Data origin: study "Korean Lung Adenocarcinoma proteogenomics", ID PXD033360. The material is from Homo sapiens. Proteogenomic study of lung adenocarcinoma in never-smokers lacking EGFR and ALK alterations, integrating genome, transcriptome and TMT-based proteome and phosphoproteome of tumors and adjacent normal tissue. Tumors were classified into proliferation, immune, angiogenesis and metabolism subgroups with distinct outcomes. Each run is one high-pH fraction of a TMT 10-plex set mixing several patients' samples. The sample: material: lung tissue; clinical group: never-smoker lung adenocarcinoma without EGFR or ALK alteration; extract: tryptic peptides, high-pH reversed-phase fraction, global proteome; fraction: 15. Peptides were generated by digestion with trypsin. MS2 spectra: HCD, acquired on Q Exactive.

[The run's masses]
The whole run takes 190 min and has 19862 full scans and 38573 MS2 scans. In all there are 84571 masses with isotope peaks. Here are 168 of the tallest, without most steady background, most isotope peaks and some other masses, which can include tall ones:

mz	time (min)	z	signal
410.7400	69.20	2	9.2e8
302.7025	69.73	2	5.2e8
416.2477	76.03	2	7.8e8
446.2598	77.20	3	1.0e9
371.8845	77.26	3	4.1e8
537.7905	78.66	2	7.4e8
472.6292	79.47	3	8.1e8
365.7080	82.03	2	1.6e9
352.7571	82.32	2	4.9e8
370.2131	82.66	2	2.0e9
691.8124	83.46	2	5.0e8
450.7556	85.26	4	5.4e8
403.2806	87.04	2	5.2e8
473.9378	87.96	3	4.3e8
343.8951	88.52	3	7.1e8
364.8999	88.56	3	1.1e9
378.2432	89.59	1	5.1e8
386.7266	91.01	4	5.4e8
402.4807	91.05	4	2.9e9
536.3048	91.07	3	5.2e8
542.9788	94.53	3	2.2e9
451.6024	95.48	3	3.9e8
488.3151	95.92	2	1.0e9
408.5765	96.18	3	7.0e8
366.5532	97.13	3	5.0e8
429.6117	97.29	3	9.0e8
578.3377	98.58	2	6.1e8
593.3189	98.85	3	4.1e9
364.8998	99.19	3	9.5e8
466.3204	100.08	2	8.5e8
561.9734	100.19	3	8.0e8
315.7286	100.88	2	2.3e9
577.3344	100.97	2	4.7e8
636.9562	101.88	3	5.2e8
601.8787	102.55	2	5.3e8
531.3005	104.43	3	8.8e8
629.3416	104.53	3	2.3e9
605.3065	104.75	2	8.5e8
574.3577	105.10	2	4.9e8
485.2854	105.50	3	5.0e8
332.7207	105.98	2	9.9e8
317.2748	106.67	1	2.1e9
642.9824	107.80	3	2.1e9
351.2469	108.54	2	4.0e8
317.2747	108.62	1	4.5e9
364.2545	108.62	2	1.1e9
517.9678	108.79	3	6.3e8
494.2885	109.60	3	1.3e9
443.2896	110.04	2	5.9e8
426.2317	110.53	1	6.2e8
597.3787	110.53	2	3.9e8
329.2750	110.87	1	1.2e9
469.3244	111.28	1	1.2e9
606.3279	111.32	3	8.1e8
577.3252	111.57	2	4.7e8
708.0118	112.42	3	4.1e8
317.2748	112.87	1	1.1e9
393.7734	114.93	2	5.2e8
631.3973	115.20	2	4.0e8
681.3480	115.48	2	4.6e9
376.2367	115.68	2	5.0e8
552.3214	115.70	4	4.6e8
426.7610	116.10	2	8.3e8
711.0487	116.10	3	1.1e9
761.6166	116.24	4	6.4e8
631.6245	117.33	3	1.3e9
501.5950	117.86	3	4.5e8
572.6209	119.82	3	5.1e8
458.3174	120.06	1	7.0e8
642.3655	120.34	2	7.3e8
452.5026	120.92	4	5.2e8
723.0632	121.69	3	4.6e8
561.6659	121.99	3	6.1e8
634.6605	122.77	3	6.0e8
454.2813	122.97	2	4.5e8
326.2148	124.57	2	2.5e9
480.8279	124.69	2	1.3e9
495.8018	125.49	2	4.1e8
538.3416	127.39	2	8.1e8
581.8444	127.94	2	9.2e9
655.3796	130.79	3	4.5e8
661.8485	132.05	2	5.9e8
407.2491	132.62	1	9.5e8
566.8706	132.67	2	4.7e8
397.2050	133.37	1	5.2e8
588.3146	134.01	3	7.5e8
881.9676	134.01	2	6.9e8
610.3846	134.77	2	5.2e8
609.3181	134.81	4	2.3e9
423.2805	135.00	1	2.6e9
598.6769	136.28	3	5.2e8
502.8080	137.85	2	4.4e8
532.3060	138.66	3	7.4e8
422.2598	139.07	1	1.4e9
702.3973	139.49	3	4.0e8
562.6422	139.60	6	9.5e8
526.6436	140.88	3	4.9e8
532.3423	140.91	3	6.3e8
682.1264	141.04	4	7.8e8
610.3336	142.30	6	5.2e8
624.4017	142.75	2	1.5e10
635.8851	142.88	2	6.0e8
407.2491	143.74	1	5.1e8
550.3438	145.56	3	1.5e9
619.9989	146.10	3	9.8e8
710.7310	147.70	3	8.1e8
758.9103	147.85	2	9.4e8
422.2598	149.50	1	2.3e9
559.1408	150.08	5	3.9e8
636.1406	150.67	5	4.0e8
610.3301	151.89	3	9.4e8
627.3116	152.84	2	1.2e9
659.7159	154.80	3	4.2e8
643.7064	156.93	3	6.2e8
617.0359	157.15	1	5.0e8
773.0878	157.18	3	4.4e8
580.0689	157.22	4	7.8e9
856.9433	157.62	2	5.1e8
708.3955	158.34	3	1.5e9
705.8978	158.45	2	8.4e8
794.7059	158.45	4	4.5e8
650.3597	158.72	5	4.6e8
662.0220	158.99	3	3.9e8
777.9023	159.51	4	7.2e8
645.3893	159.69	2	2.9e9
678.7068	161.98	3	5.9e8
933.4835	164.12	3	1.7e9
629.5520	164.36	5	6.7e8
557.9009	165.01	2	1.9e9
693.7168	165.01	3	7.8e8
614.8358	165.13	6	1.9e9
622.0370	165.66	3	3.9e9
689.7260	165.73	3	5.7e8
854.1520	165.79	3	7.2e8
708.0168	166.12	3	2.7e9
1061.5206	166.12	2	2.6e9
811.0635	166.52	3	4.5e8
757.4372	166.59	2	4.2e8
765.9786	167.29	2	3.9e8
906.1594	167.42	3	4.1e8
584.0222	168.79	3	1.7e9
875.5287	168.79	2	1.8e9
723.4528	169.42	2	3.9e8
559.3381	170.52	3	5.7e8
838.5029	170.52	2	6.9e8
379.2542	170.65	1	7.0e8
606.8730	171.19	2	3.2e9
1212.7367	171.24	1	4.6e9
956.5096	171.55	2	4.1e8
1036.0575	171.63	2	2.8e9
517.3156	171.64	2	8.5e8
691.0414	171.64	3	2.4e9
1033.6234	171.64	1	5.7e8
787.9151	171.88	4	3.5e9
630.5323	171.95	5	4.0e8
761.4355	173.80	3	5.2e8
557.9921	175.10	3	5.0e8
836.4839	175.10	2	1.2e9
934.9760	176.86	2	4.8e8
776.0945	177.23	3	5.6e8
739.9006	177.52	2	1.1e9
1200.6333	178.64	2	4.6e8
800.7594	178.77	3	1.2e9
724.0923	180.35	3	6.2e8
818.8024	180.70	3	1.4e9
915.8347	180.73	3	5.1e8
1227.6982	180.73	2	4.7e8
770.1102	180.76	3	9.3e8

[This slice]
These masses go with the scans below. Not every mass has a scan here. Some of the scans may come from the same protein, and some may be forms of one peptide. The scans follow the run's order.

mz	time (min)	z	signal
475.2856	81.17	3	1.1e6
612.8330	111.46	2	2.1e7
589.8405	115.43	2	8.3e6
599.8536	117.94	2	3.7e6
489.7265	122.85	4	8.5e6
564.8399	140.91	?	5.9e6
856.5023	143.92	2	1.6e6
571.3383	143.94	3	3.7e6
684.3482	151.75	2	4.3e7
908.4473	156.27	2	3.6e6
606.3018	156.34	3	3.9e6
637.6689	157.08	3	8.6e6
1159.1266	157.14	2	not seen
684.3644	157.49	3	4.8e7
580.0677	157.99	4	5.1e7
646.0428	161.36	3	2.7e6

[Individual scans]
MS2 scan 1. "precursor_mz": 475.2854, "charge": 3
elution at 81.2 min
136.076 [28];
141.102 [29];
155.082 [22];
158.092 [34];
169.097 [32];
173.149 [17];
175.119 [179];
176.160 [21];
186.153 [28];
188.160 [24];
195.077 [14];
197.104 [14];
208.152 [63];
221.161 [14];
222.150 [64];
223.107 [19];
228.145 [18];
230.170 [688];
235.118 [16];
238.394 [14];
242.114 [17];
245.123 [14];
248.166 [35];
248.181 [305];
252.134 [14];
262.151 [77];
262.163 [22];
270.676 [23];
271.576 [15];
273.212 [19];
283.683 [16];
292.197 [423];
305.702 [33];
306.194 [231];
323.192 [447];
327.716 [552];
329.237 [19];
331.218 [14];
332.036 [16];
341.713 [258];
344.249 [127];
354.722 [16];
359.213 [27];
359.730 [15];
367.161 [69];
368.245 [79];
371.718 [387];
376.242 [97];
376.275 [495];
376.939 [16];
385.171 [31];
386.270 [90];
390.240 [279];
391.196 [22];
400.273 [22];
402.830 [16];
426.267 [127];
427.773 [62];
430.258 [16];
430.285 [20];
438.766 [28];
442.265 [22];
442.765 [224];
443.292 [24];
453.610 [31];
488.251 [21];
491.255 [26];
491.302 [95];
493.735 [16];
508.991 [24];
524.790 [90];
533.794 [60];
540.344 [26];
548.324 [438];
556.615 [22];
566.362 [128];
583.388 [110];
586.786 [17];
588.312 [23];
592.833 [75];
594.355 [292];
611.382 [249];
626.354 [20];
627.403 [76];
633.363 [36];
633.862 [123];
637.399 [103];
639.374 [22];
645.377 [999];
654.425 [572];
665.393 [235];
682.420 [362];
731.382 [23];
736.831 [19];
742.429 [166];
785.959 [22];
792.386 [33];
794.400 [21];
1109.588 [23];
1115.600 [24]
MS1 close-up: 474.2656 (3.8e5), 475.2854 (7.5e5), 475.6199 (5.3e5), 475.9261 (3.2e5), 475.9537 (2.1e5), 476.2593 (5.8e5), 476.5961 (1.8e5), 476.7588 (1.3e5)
Peak annotations:
376.275  y1 +K[+229.1629]
491.302  y2 +D
548.324  y3 +G
645.377  y4 +P
323.192  y4++
742.429  y5 +P
371.718  y5++
386.270  b1 +[+229.1629]-R
443.292  b2 +G
222.150  b2++
540.344  b3 +P
270.676  b3++
611.382  b4 +A
306.194  b4++
682.420  b5 +A
341.713  b5++
390.240  b6++ +P
438.766  b7++ +P
524.790  b9++ +GD
426.267  b2-NH3
262.163  b3-NH3++
594.355  b4-NH3
665.393  b5-NH3
583.388  a4
654.425  a5
141.102  internal PA-CO
155.082  internal GP
169.097  internal PA
252.134  internal PPG
367.161  internal PPGD
230.170  whole tag
Potential peptides:
1) [+229.1629]-RGPAAPPGDK[+229.1629] - 0.99
Source protein: ATP-binding cassette sub-family B member 10, mitochondrial (ABCB10, Q9NRK6)

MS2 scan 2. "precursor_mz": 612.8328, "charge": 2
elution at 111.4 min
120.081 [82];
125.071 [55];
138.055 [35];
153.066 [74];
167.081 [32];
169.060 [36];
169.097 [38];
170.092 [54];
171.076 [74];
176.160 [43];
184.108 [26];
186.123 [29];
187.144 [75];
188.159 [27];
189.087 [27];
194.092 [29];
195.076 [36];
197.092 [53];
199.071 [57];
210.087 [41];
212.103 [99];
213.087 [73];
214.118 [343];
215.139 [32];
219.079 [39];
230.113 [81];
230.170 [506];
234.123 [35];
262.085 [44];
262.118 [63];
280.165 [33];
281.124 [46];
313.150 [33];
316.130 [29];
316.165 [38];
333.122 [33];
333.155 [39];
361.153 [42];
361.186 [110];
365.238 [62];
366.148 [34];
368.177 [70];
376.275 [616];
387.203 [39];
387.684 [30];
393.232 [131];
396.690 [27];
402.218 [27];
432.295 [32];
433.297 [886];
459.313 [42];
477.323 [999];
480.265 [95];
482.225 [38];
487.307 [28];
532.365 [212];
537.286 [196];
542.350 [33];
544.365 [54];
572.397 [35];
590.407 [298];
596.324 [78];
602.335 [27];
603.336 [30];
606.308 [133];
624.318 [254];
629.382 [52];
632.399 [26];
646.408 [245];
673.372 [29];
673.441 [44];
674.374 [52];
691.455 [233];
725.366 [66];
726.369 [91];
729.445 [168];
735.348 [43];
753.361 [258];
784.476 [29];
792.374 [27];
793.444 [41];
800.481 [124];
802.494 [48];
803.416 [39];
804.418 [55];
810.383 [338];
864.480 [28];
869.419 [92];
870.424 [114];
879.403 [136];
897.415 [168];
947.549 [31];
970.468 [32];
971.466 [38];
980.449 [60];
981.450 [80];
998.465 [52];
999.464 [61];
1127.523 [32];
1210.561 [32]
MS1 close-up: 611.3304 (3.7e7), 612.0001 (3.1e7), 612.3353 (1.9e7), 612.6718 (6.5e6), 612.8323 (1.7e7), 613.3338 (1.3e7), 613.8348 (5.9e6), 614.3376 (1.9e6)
Peak annotations:
376.275  y1 +K[+229.1629]
433.297  y2 +G
532.365  y3 +V
646.408  y4 +N
793.444  y5 +M[+15.9949]
864.480  y6 +A
214.118  b2 +VN
361.186  b3 +F
792.374  b7
629.382  y4-NH3
729.445  y5-CH4SO
800.481  y6-CH4SO
947.549  y7-CH4SO
197.092  b2-NH3
186.123  a2
333.122  internal AM[+15.9949]N
333.155  internal NFA
361.153  internal M[+15.9949]NV
366.148  internal FAM[+15.9949]
120.081  F immonium
230.170  whole tag
Potential peptides:
1) VNFAM[+15.9949]NVGK[+229.1629] - 0.99
Source protein: Pyruvate kinase PKM (PKM, P14618)

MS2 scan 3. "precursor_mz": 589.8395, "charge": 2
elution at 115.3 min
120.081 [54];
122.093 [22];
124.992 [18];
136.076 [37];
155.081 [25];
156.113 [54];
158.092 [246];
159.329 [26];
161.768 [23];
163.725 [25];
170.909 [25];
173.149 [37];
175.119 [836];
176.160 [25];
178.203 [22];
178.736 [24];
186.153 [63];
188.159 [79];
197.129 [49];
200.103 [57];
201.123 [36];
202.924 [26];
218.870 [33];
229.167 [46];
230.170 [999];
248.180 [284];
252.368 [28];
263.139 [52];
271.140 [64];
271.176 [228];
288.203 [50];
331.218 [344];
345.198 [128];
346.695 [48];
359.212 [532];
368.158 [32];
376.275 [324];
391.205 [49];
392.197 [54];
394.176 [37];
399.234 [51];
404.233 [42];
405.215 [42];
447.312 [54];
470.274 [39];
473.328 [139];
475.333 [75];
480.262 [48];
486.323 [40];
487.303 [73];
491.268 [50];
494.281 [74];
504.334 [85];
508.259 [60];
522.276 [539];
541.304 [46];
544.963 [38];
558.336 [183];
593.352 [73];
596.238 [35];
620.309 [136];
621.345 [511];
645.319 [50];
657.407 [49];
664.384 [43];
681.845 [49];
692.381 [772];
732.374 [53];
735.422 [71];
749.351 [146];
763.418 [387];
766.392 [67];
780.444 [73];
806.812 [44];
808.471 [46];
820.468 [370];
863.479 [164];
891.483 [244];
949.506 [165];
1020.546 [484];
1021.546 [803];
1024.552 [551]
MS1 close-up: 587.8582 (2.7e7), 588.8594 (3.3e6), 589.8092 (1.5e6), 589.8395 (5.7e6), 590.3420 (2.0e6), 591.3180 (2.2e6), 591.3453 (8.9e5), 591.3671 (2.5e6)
Peak annotations:
175.119  y1 +R
288.203  y2 +L
487.303  y4 +AQ
558.336  y5 +A
657.407  y6 +V
820.468  y7 +Y
359.212  b1 +[+229.1629]-E
522.276  b2 +Y
621.345  b3 +V
692.381  b4 +A
763.418  b5 +A
891.483  b6 +Q
158.092  y1-NH3
271.176  y2-NH3
399.234  y3-NH3
470.274  y4-NH3
541.304  y5-NH3
331.218  a1
494.281  a2
593.352  a3
664.384  a4
735.422  a5
863.479  a6
200.103  internal AQ
263.139  internal YV
271.140  internal AAQ
405.215  internal YVAA
136.076  Y immonium
230.170  whole tag
Potential peptides:
1) [+229.1629]-EYVAAQLR - 0.99
Source protein: Scaffold attachment factor B2 (SAFB2, Q14151)

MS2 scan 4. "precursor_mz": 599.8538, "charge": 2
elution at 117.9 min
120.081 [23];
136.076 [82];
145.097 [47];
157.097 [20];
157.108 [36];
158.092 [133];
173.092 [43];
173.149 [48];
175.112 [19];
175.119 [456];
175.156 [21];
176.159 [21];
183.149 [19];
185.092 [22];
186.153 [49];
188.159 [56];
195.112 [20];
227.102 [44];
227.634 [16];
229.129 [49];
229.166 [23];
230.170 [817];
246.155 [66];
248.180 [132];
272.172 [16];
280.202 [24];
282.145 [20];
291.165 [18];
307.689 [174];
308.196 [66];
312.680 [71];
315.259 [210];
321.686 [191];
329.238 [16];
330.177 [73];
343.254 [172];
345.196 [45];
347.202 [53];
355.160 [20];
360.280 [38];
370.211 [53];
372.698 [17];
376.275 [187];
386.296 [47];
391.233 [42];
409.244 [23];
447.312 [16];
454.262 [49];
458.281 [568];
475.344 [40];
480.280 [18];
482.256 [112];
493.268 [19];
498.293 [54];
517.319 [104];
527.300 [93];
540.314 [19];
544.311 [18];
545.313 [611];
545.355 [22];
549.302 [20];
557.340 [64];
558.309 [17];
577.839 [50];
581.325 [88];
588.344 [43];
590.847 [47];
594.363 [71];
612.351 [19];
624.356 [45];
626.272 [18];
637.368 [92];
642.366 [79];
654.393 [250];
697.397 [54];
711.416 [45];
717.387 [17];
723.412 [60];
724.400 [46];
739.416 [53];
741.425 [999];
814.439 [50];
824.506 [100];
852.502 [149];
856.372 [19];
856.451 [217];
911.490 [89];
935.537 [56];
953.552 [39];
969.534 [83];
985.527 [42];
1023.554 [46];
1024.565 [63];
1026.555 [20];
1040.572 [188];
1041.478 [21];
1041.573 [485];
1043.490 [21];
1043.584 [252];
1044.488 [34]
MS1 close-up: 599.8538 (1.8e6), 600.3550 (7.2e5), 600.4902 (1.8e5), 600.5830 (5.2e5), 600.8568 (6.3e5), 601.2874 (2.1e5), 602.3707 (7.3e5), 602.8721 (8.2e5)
Peak annotations:
175.119  y1 +R
246.155  y2 +A
347.202  y3 +T
557.340  y5 +PI
654.393  y6 +P
741.425  y7 +S
856.451  y8 +D
343.254  b1 +[+229.1629]-I
458.281  b2 +D
545.313  b3 +S
642.366  b4 +P
739.416  b5 +P
852.502  b6 +I
953.552  b7 +T
157.108  y1-H2O
158.092  y1-NH3
229.129  y2-NH3
330.177  y3-NH3
540.314  y5-NH3
637.368  y6-NH3
723.412  y7-H2O
724.400  y7-NH3
527.300  b3-H2O
624.356  b4-H2O
935.537  b7-H2O
315.259  a1
517.319  a3
824.506  a6
590.847  precursor-H2O++
145.097  internal TA-CO
157.097  internal SP-CO
173.092  internal TA
185.092  internal SP
195.112  internal PP
282.145  internal SPP
308.196  internal PPI
409.244  internal PPIT
480.280  internal PPITA
230.170  whole tag
Potential peptides:
1) [+229.1629]-IDSPPITAR - 0.99
Source protein: Pyruvate kinase PKM (PKM, P14618)

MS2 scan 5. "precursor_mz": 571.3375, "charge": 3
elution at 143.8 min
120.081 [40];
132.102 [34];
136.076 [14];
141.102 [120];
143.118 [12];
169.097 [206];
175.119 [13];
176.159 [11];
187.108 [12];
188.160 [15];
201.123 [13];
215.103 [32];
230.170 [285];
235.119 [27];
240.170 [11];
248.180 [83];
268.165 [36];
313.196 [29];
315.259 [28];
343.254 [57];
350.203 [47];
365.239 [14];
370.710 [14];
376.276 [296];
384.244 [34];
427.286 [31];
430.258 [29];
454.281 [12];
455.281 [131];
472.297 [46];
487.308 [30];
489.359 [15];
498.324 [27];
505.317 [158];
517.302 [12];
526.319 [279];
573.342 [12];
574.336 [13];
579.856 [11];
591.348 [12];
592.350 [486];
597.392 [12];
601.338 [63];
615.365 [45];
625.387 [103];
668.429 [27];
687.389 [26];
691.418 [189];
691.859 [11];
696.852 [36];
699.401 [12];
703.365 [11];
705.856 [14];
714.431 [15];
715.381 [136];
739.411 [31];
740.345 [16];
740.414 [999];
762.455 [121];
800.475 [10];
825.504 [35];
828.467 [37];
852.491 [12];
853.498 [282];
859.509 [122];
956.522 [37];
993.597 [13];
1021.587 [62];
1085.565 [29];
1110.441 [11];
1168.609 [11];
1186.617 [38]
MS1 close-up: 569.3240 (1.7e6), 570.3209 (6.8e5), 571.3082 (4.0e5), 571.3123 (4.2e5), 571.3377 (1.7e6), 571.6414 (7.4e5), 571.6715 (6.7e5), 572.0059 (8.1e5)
Peak annotations:
376.276  y1 +K[+229.1629]
505.317  y2 +E
592.350  y3 +S
691.418  y4 +V
762.455  y5 +A
859.509  y6 +P
430.258  y6++
384.244  b2 +[+229.1629]-PG
455.281  b3 +A
526.319  b4 +A
625.387  b5 +V
740.414  b6 +D
853.498  b7 +L
1021.587  b9 +PA
487.308  y2-H2O
574.336  y3-H2O
427.286  a3
498.324  a4
597.392  a5
825.504  a7
993.597  a9
141.102  internal PA-CO
169.097  internal PA
187.108  internal VS
215.103  internal VD
268.165  internal PAV
230.170  whole tag
Potential peptides:
1) [+229.1629]-PGAAVDLPAVSEK[+229.1629] - 0.99
Source protein: Pyruvate kinase PKM (PKM, P14618)

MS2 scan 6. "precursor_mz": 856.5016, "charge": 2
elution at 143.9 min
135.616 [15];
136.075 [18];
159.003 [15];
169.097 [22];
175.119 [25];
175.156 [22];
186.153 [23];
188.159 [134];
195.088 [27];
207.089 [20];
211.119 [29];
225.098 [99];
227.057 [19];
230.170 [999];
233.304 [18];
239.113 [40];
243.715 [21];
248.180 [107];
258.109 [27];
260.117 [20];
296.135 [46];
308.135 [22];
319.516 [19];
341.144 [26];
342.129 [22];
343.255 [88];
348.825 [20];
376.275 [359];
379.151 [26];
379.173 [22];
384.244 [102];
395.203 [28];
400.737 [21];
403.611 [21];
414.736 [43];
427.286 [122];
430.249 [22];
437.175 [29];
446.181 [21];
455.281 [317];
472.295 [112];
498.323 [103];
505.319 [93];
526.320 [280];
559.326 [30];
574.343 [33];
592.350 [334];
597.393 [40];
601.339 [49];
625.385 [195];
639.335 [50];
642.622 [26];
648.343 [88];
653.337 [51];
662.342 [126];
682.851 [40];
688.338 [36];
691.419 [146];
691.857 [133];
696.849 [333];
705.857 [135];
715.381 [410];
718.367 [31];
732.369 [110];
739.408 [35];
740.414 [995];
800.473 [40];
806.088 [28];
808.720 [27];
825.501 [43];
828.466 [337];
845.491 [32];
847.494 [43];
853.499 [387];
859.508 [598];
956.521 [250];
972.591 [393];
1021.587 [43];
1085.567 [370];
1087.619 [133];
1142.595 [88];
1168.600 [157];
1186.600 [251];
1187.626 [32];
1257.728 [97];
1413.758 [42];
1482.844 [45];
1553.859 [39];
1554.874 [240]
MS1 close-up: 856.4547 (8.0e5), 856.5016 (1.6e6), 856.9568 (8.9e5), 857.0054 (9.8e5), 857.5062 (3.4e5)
Same neutral mass as scan 5, in a different charge state and at about the same time. The peaks in common include scan 5's b6, b7, b9, y1, y2, y3, y4 and y6.
Peak annotations:
376.275  y1 +K[+229.1629]
505.319  y2 +E
592.350  y3 +S
691.419  y4 +V
859.508  y6 +PA
972.591  y7 +L
1087.619  y8 +D
1257.728  y10 +AV
384.244  b2 +[+229.1629]-PG
455.281  b3 +A
526.320  b4 +A
625.385  b5 +V
740.414  b6 +D
853.499  b7 +L
1021.587  b9 +PA
574.343  y3-H2O
427.286  a3
498.323  a4
597.393  a5
825.501  a7
847.494  precursor-H2O++
169.097  internal PA
230.170  whole tag
Potential peptides:
1) [+229.1629]-PGAAVDLPAVSEK[+229.1629] - 0.99
Source protein: Pyruvate kinase PKM (PKM, P14618)

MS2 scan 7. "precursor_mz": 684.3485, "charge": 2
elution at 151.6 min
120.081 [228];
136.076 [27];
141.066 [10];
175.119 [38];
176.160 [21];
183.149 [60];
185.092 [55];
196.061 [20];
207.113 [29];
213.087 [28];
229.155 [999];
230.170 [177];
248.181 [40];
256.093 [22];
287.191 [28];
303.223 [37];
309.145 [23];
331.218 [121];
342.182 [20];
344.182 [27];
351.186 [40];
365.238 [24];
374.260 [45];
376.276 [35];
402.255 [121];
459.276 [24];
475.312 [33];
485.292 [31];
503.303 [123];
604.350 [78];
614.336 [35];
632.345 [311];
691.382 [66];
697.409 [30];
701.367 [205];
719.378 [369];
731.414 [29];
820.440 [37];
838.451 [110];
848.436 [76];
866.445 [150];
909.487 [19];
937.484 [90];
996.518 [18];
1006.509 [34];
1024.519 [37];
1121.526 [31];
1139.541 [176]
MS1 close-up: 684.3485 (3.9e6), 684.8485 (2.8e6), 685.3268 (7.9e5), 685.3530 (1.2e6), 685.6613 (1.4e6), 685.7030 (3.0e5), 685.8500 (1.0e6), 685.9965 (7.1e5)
Peak annotations:
229.155  y2 +PI
344.182  y3 +D
331.218  b1 +[+229.1629]-T
402.255  b2 +A
503.303  b3 +T
632.345  b4 +E
719.378  b5 +S
866.445  b6 +F
937.484  b7 +A
1024.519  b8 +S
1139.541  b9 +D
485.292  b3-H2O
614.336  b4-H2O
701.367  b5-H2O
848.436  b6-H2O
1006.509  b8-H2O
1121.526  b9-H2O
303.223  a1
374.260  a2
475.312  a3
604.350  a4
691.382  a5
838.451  a6
909.487  a7
996.518  a8
185.092  internal DP-CO
213.087  internal DP
120.081  F immonium
230.170  whole tag
Potential peptides:
1) [+229.1629]-TATESFASDPI - 0.99
Source protein: Pyruvate kinase PKM (PKM, P14618)

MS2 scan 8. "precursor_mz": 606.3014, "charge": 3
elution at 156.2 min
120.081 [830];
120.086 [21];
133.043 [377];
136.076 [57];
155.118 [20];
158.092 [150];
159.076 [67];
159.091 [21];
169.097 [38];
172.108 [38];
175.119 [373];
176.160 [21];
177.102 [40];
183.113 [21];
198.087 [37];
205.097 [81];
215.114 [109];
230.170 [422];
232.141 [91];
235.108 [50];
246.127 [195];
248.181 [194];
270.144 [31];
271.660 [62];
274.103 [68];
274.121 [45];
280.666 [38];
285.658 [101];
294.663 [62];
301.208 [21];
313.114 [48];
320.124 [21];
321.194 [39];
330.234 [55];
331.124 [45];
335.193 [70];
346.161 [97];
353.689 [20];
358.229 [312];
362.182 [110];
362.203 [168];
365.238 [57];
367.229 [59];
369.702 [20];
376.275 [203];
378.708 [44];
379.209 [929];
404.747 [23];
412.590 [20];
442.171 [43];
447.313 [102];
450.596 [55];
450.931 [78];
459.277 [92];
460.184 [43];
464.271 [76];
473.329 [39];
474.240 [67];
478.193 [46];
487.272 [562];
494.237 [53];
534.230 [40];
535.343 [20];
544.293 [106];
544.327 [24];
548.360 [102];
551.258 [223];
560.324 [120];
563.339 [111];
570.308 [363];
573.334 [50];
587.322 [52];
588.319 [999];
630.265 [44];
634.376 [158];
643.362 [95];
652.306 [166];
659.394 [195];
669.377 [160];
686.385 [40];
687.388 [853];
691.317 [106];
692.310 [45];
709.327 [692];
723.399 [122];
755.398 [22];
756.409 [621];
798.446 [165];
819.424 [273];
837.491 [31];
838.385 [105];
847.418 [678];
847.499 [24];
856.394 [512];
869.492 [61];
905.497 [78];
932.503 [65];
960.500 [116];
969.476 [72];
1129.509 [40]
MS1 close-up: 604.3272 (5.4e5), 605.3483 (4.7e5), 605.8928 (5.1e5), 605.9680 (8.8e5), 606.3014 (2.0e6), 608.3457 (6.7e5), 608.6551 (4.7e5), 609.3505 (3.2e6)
Peak annotations:
175.119  y1 +R
232.141  y2 +G
379.209  y3 +F
494.237  y4 +D
551.258  y5 +G
652.306  y6 +T
709.327  y7 +G
856.394  y8 +F
969.476  y9 +I
1129.509  y10 +C[+57.0215]
358.229  b1 +[+229.1629]-Q
487.272  b2 +E
588.319  b3 +T
687.388  b4 +V
847.418  b5 +C[+57.0215]
960.500  b6 +I
158.092  y1-NH3
215.114  y2-NH3
362.182  y3-NH3
534.230  y5-NH3
691.317  y7-H2O
346.161  y7-H2O++
838.385  y8-H2O
570.308  b3-H2O
669.377  b4-H2O
330.234  a1
459.277  a2
560.324  a3
659.394  a4
819.424  a5
932.503  a6
159.076  internal GT
177.102  internal FG-CO
205.097  internal FG
246.127  internal C[+57.0215]I-CO
274.103  internal TGD
274.121  internal C[+57.0215]I
320.124  internal GDF
331.124  internal GTGD
474.240  internal TVC[+57.0215]I
120.081  F immonium
133.043  C(cam) immonium
230.170  whole tag
Potential peptides:
1) [+229.1629]-QETVC[+57.0215]IFGTGDFGR picked at isotope +1 - 0.99
Source protein: Metalloreductase STEAP4 (STEAP4, Q687X5)

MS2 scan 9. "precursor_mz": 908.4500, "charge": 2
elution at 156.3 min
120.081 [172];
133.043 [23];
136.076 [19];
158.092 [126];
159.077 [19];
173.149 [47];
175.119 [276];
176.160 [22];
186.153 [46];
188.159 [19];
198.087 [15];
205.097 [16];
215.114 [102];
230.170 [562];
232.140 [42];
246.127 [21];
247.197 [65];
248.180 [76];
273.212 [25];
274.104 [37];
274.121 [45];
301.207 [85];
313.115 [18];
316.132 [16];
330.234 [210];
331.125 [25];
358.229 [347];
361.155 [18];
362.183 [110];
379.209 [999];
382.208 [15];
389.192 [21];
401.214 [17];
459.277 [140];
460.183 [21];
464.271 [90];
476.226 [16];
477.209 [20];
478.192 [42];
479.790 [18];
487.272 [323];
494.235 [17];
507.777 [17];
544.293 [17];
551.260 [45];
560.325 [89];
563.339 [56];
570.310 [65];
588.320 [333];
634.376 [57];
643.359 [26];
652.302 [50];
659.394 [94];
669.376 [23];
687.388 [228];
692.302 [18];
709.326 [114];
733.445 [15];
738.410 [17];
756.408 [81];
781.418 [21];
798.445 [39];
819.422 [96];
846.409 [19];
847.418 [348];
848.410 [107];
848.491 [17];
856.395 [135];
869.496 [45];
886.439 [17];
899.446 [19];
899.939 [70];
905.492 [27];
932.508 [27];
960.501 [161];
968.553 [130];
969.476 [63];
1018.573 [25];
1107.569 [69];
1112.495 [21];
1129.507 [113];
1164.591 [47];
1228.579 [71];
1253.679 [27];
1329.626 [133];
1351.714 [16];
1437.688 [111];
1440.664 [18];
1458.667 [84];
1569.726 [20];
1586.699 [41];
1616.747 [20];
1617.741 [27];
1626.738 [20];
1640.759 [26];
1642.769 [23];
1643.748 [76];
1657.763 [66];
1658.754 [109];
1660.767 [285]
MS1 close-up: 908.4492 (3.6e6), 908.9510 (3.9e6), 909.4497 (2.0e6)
Peak annotations:
175.119  y1 +R
232.140  y2 +G
379.209  y3 +F
494.235  y4 +D
551.260  y5 +G
652.302  y6 +T
709.326  y7 +G
856.395  y8 +F
969.476  y9 +I
1129.507  y10 +C[+57.0215]
1228.579  y11 +V
1329.626  y12 +T
1458.667  y13 +E
358.229  b1 +[+229.1629]-Q
487.272  b2 +E
588.320  b3 +T
687.388  b4 +V
847.418  b5 +C[+57.0215]
960.501  b6 +I
1107.569  b7 +F
1164.591  b8 +G
1437.688  b11 +TGD
158.092  y1-NH3
215.114  y2-NH3
362.183  y3-NH3
476.226  y4-H2O
477.209  y4-NH3
692.302  y7-NH3
1440.664  y13-H2O
570.310  b3-H2O
669.376  b4-H2O
330.234  a1
459.277  a2
560.325  a3
659.394  a4
819.422  a5
932.508  a6
899.446  precursor-H2O++
899.939  precursor-NH3++
159.077  internal GT
205.097  internal FG
246.127  internal C[+57.0215]I-CO
274.104  internal TGD
274.121  internal C[+57.0215]I
331.125  internal GTGD
361.155  internal TVC[+57.0215]
120.081  F immonium
133.043  C(cam) immonium
230.170  whole tag
Potential peptides:
1) [+229.1629]-QETVC[+57.0215]IFGTGDFGR - 0.99
Source protein: Metalloreductase STEAP4 (STEAP4, Q687X5)

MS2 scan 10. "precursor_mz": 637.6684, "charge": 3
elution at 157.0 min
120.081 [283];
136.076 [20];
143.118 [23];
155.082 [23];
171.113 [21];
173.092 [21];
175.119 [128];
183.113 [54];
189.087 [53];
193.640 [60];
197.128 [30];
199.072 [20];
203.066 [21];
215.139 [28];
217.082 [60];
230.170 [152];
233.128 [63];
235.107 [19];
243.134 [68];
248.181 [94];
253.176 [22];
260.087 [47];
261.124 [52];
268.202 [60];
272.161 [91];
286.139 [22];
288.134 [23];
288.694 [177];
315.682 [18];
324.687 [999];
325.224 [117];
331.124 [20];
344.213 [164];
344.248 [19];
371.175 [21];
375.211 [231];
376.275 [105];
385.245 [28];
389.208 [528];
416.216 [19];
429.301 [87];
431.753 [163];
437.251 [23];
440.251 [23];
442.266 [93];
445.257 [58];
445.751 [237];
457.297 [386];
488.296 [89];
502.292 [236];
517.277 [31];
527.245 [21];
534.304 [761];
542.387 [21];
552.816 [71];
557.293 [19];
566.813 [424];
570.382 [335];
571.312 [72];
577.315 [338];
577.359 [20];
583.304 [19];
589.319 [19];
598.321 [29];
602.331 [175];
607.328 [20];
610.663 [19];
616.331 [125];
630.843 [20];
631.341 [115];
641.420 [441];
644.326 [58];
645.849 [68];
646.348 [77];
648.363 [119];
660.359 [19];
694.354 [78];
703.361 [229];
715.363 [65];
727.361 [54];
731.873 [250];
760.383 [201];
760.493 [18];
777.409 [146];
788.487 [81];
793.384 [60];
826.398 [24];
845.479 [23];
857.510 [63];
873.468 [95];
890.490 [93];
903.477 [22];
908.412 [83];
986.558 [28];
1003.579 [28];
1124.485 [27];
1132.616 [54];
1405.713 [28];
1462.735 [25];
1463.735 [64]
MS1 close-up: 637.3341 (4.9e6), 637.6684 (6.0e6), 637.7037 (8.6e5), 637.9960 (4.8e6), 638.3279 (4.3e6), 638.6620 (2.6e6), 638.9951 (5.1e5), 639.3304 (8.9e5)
Peak annotations:
193.640  b1++ +[+229.1629]-R
648.363  b3 +FD
324.687  b3++
777.409  b4 +E
389.208  b4++
890.490  b5 +I
445.751  b5++
1003.579  b6 +L
502.292  b6++
1132.616  b7 +E
566.813  b7++
602.331  b8++ +A
645.849  b9++ +S
1405.713  b10 +D
703.361  b10++
1462.735  b11 +G
731.873  b11++
171.113  y2-H2O
272.161  y3-CH4SO
385.245  y4-CH4SO
442.266  y5-CH4SO
557.293  y6-CH4SO
644.326  y7-CH4SO
715.363  y8-CH4SO
631.341  b3-NH3
315.682  b3-H2O++
760.383  b4-NH3
873.468  b5-NH3
986.558  b6-NH3
694.354  b10-H2O++
616.331  precursor-CH4SO+++
203.066  internal SD
215.139  internal EI-CO
243.134  internal EI
260.087  internal SDG
286.139  internal DGI
331.124  internal ASDG
120.081  F immonium
230.170  whole tag
646.348  b9++ M+1
Potential peptides:
1) [+229.1629]-RFDEILEASDGIM[+15.9949]VA - 0.90
Source protein: Pyruvate kinase PKM (PKM, P14618)

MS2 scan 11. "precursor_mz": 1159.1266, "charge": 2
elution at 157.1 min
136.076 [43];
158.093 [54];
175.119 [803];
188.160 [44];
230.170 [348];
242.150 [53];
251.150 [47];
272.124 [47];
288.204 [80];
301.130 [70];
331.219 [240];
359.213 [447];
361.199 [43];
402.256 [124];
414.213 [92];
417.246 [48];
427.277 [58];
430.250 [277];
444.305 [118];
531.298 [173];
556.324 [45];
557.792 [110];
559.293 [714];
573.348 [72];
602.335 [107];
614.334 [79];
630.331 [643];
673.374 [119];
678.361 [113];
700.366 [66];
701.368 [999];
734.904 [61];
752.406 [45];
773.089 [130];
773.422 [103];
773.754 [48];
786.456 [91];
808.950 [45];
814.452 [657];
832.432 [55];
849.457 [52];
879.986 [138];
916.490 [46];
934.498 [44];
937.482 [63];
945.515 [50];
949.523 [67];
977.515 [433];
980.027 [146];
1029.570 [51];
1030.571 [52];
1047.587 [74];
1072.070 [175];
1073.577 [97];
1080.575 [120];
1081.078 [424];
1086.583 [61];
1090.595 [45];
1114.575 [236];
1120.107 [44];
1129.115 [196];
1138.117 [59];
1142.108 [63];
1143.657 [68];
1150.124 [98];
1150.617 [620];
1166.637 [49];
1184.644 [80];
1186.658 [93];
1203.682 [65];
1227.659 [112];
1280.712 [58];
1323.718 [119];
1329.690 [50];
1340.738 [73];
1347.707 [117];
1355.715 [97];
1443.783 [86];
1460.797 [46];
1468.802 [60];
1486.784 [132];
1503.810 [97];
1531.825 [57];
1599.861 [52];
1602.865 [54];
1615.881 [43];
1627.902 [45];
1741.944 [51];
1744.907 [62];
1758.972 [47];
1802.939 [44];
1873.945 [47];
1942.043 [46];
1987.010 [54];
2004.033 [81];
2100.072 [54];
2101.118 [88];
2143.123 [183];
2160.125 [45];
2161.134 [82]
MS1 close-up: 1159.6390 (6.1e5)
Peak annotations:
175.119  y1 +R
331.219  y2 +R
444.305  y3 +L
573.348  y4 +E
849.457  y6 +FE
1090.595  y8 +QL
1203.682  y9 +L
1340.738  y10 +H
1503.810  y11 +Y
752.406  y11++
808.950  y12++ +I
1758.972  y14 +AA
879.986  y14++
980.027  y16++ +AE
359.213  b1 +[+229.1629]-E
430.250  b2 +A
559.293  b3 +E
630.331  b4 +A
701.368  b5 +A
814.452  b6 +I
977.515  b7 +Y
1114.575  b8 +H
557.792  b8++
1227.659  b9 +L
614.334  b9++
1355.715  b10 +Q
678.361  b10++
1468.802  b11 +L
734.904  b11++
1615.881  b12 +F
1744.907  b13 +E
1873.945  b14 +E
937.482  b14++
2143.123  b16 +LR
1072.070  b16++
158.093  y1-NH3
427.277  y3-NH3
556.324  y4-NH3
832.432  y6-NH3
945.515  y7-NH3
1073.577  y8-NH3
1186.658  y9-NH3
1323.718  y10-NH3
1486.784  y11-NH3
1599.861  y12-NH3
1741.944  y14-NH3
402.256  a2
531.298  a3
602.335  a4
673.374  a5
786.456  a6
949.523  a7
1086.583  a8
1150.124  precursor-H2O++
1150.617  precursor-NH3++
242.150  internal LQ
251.150  internal HL
272.124  internal AEA
301.130  internal YH
414.213  internal IYH
136.076  Y immonium
230.170  whole tag
Potential peptides:
1) [+229.1629]-EAEAAIYHLQLFEELRR - 0.99
Source protein: Pyruvate kinase PKM (PKM, P14618)

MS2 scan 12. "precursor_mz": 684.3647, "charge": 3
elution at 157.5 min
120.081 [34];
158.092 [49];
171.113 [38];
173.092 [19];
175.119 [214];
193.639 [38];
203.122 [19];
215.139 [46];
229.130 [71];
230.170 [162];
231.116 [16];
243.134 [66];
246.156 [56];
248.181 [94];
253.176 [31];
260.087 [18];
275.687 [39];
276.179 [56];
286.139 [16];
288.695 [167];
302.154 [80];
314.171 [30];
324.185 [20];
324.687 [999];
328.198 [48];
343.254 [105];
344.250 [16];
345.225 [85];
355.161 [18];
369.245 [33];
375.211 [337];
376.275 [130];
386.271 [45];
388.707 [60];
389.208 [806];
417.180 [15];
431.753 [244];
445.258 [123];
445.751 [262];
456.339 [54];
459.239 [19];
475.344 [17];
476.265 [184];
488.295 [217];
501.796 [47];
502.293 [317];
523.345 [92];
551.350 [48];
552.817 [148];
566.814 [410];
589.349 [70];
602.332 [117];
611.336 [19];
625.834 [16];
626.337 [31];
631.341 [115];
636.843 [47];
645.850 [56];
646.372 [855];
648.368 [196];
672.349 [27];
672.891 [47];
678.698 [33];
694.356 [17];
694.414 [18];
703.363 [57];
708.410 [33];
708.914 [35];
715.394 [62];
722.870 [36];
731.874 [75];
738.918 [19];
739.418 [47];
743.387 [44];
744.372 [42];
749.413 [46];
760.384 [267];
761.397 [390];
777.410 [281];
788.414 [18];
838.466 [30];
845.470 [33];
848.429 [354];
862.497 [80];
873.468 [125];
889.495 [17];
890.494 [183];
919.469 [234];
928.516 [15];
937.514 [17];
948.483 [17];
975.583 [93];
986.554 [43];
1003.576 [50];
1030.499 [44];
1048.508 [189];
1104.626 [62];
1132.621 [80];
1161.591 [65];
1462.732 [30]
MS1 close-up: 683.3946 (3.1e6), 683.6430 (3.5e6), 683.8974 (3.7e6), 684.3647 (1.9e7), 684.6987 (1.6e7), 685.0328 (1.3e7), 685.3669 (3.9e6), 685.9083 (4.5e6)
Against scan 10, the neutral mass is about 140.09 Da heavier. Recurring here: that scan's b6++, b7, b7++, b8++, b9++, b10++, b11 and b11++.
Peak annotations:
175.119  y1 +R
246.156  y2 +A
345.225  y3 +V
476.265  y4 +M
589.349  y5 +I
646.372  y6 +G
761.397  y7 +D
848.429  y8 +S
919.469  y9 +A
1048.508  y10 +E
1161.591  y11 +L
386.271  b1 +[+229.1629]-R
193.639  b1++
648.368  b3 +FD
324.687  b3++
777.410  b4 +E
389.208  b4++
890.494  b5 +I
445.751  b5++
1003.576  b6 +L
502.293  b6++
1132.621  b7 +E
566.814  b7++
602.332  b8++ +A
645.850  b9++ +S
703.363  b10++ +D
1462.732  b11 +G
731.874  b11++
788.414  b12++ +I
158.092  y1-NH3
229.130  y2-NH3
328.198  y3-NH3
459.239  y4-NH3
743.387  y7-H2O
744.372  y7-NH3
1030.499  y10-H2O
631.341  b3-NH3
760.384  b4-NH3
873.468  b5-NH3
986.554  b6-NH3
636.843  b9-H2O++
694.356  b10-H2O++
722.870  b11-H2O++
749.413  a4
862.497  a5
975.583  a6
1104.626  a7
171.113  internal GI
203.122  internal MV-CO
215.139  internal EI-CO
231.116  internal MV
243.134  internal EI
260.087  internal SDG
286.139  internal DGI
302.154  internal GIM
314.171  internal LEA
417.180  internal DGIM
120.081  F immonium
230.170  whole tag
Potential peptides:
1) [+229.1629]-RFDEILEASDGIMVAR - 0.99
Source protein: Pyruvate kinase PKM (PKM, P14618)

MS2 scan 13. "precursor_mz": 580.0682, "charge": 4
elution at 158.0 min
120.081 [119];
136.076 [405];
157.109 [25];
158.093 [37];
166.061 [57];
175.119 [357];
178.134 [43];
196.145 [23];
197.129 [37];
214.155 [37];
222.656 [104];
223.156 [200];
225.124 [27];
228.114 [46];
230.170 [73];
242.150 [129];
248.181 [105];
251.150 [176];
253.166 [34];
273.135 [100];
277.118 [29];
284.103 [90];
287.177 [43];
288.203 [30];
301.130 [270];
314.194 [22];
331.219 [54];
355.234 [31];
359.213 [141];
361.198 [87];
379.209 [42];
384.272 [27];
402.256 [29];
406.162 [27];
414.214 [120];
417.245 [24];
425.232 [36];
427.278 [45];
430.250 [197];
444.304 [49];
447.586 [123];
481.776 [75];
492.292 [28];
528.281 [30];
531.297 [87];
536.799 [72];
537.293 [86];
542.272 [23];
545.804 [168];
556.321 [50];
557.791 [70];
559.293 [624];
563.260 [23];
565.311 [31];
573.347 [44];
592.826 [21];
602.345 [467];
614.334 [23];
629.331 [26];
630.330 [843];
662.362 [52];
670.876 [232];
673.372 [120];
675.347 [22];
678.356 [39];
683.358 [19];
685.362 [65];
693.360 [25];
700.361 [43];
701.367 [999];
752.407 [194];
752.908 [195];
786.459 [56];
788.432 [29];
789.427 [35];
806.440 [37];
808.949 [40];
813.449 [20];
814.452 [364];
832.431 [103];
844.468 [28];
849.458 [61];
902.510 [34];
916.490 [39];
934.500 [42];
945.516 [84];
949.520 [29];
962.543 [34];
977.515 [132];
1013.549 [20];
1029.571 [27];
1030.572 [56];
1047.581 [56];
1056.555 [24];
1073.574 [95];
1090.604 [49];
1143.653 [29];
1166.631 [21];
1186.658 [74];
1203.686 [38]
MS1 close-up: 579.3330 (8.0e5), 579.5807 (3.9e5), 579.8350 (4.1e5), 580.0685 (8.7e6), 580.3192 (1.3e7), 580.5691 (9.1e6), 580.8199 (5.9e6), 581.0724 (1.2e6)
Same neutral mass as scan 11, at another charge. Shared peaks include that scan's y2, y3, y4, y6, y8, y9, y11++ and y12++.
Peak annotations:
175.119  y1 +R
331.219  y2 +R
444.304  y3 +L
222.656  y3++
573.347  y4 +E
287.177  y4++
849.458  y6 +FE
425.232  y6++
962.543  y7 +L
481.776  y7++
1090.604  y8 +Q
545.804  y8++
1203.686  y9 +L
602.345  y9++
670.876  y10++ +H
447.586  y10+++
752.407  y11++ +Y
808.949  y12++ +I
844.468  y13++ +A
359.213  b1 +[+229.1629]-E
430.250  b2 +A
559.293  b3 +E
630.330  b4 +A
701.367  b5 +A
814.452  b6 +I
977.515  b7 +Y
557.791  b8++ +H
614.334  b9++ +L
678.356  b10++ +Q
157.109  y1-H2O
158.093  y1-NH3
314.194  y2-NH3
427.278  y3-NH3
556.321  y4-NH3
685.362  y5-NH3
832.431  y6-NH3
945.516  y7-NH3
1073.574  y8-NH3
536.799  y8-H2O++
537.293  y8-NH3++
1186.658  y9-NH3
662.362  y10-NH3++
683.358  b5-H2O
402.256  a2
531.297  a3
673.372  a5
786.459  a6
949.520  a7
214.155  internal LQ-CO
223.156  internal HL-CO
242.150  internal LQ
251.150  internal HL
273.135  internal YH-CO
277.118  internal FE
301.130  internal YH
355.234  internal LQL
379.209  internal HLQ
406.162  internal FEE
414.214  internal IYH
492.292  internal HLQL
528.281  internal EELR
542.272  internal YHLQ
120.081  F immonium
136.076  Y immonium
230.170  whole tag
752.908  y11++ M+1
Potential peptides:
1) [+229.1629]-EAEAAIYHLQLFEELRR - 0.99
Source protein: Pyruvate kinase PKM (PKM, P14618)

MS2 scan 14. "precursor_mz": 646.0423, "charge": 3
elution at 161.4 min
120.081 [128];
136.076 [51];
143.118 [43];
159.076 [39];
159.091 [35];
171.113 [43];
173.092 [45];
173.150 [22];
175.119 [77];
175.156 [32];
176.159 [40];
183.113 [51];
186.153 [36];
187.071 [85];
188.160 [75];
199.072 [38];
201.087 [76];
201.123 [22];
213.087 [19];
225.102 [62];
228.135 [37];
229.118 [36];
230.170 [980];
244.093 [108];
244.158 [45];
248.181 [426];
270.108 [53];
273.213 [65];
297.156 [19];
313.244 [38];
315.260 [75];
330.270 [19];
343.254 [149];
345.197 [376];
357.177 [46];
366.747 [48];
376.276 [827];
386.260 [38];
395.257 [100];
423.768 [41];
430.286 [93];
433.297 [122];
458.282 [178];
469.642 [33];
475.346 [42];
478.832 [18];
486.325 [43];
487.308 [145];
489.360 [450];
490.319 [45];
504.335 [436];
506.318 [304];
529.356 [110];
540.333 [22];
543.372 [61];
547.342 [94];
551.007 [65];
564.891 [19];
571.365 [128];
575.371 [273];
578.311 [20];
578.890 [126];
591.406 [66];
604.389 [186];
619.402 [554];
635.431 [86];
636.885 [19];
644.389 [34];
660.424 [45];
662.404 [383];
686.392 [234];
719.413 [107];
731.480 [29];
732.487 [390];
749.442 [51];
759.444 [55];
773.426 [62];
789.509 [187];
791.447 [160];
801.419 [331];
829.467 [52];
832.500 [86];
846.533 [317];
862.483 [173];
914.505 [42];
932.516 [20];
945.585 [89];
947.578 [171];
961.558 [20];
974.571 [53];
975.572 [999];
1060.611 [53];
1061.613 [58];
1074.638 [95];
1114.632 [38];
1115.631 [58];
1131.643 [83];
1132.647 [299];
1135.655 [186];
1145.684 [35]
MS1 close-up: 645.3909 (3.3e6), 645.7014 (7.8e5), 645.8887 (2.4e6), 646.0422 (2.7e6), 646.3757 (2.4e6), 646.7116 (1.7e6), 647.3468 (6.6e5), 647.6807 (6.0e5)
Peak annotations:
376.276  y1 +K[+229.1629]
504.335  y2 +Q
575.371  y3 +A
662.404  y4 +S
791.447  y5 +E
862.483  y6 +A
961.558  y7 +V
343.254  b1 +[+229.1629]-L
506.318  b2 +Y
619.402  b3 +I
732.487  b4 +L
789.509  b5 +G
846.533  b6 +G
975.572  b7 +E
1074.638  b8 +V
1145.684  b9 +A
486.325  y2-H2O
487.308  y2-NH3
244.158  y2-NH3++
644.389  y4-H2O
315.260  a1
591.406  a3
947.578  a7
143.118  internal LG-CO
159.076  internal SA
171.113  internal LG
173.092  internal AE-CO
187.071  internal GE
201.087  internal AE
201.123  internal EV-CO
228.135  internal LGG
229.118  internal EV
244.093  internal GGE
357.177  internal LGGE
136.076  Y immonium
230.170  whole tag
Potential peptides:
1) [+229.1629]-LYILGGEVAESAQK[+229.1629] - 0.99
Source protein: PAX-interacting protein 1 (PAXIP1, Q6ZW49)

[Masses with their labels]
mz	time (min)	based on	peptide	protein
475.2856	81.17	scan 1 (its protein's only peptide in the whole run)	[+229.1629]-RGPAAPPGDK[+229.1629]	ABCB10 (rests on one peptide)
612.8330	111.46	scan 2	VNFAM[+15.9949]NVGK[+229.1629]	PKM
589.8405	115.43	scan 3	[+229.1629]-EYVAAQLR	SAFB2
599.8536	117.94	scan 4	[+229.1629]-IDSPPITAR	PKM
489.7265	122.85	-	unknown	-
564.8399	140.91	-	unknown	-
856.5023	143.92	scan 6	[+229.1629]-PGAAVDLPAVSEK[+229.1629]	PKM
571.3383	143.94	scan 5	[+229.1629]-PGAAVDLPAVSEK[+229.1629]	PKM
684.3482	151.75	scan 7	[+229.1629]-TATESFASDPI	PKM
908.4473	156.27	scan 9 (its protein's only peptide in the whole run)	[+229.1629]-QETVC[+57.0215]IFGTGDFGR	STEAP4 (rests on one peptide)
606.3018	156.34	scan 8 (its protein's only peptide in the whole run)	[+229.1629]-QETVC[+57.0215]IFGTGDFGR picked at isotope +1	STEAP4 (rests on one peptide)
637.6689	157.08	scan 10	[+229.1629]-RFDEILEASDGIM[+15.9949]VA	PKM
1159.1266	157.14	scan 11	[+229.1629]-EAEAAIYHLQLFEELRR	PKM
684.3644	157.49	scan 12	[+229.1629]-RFDEILEASDGIMVAR	PKM
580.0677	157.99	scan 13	[+229.1629]-EAEAAIYHLQLFEELRR	PKM
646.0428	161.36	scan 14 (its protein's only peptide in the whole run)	[+229.1629]-LYILGGEVAESAQK[+229.1629]	PAXIP1 (rests on one peptide)

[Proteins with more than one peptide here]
- Scans 2, 4, 5, 6, 7, 10, 11, 12 and 13: 7 peptides of Pyruvate kinase PKM (PKM, P14618). These scans cover residues 35-43, 93-103, 212-224, 279-294, 384-400 and 490-498 of its 531 residues.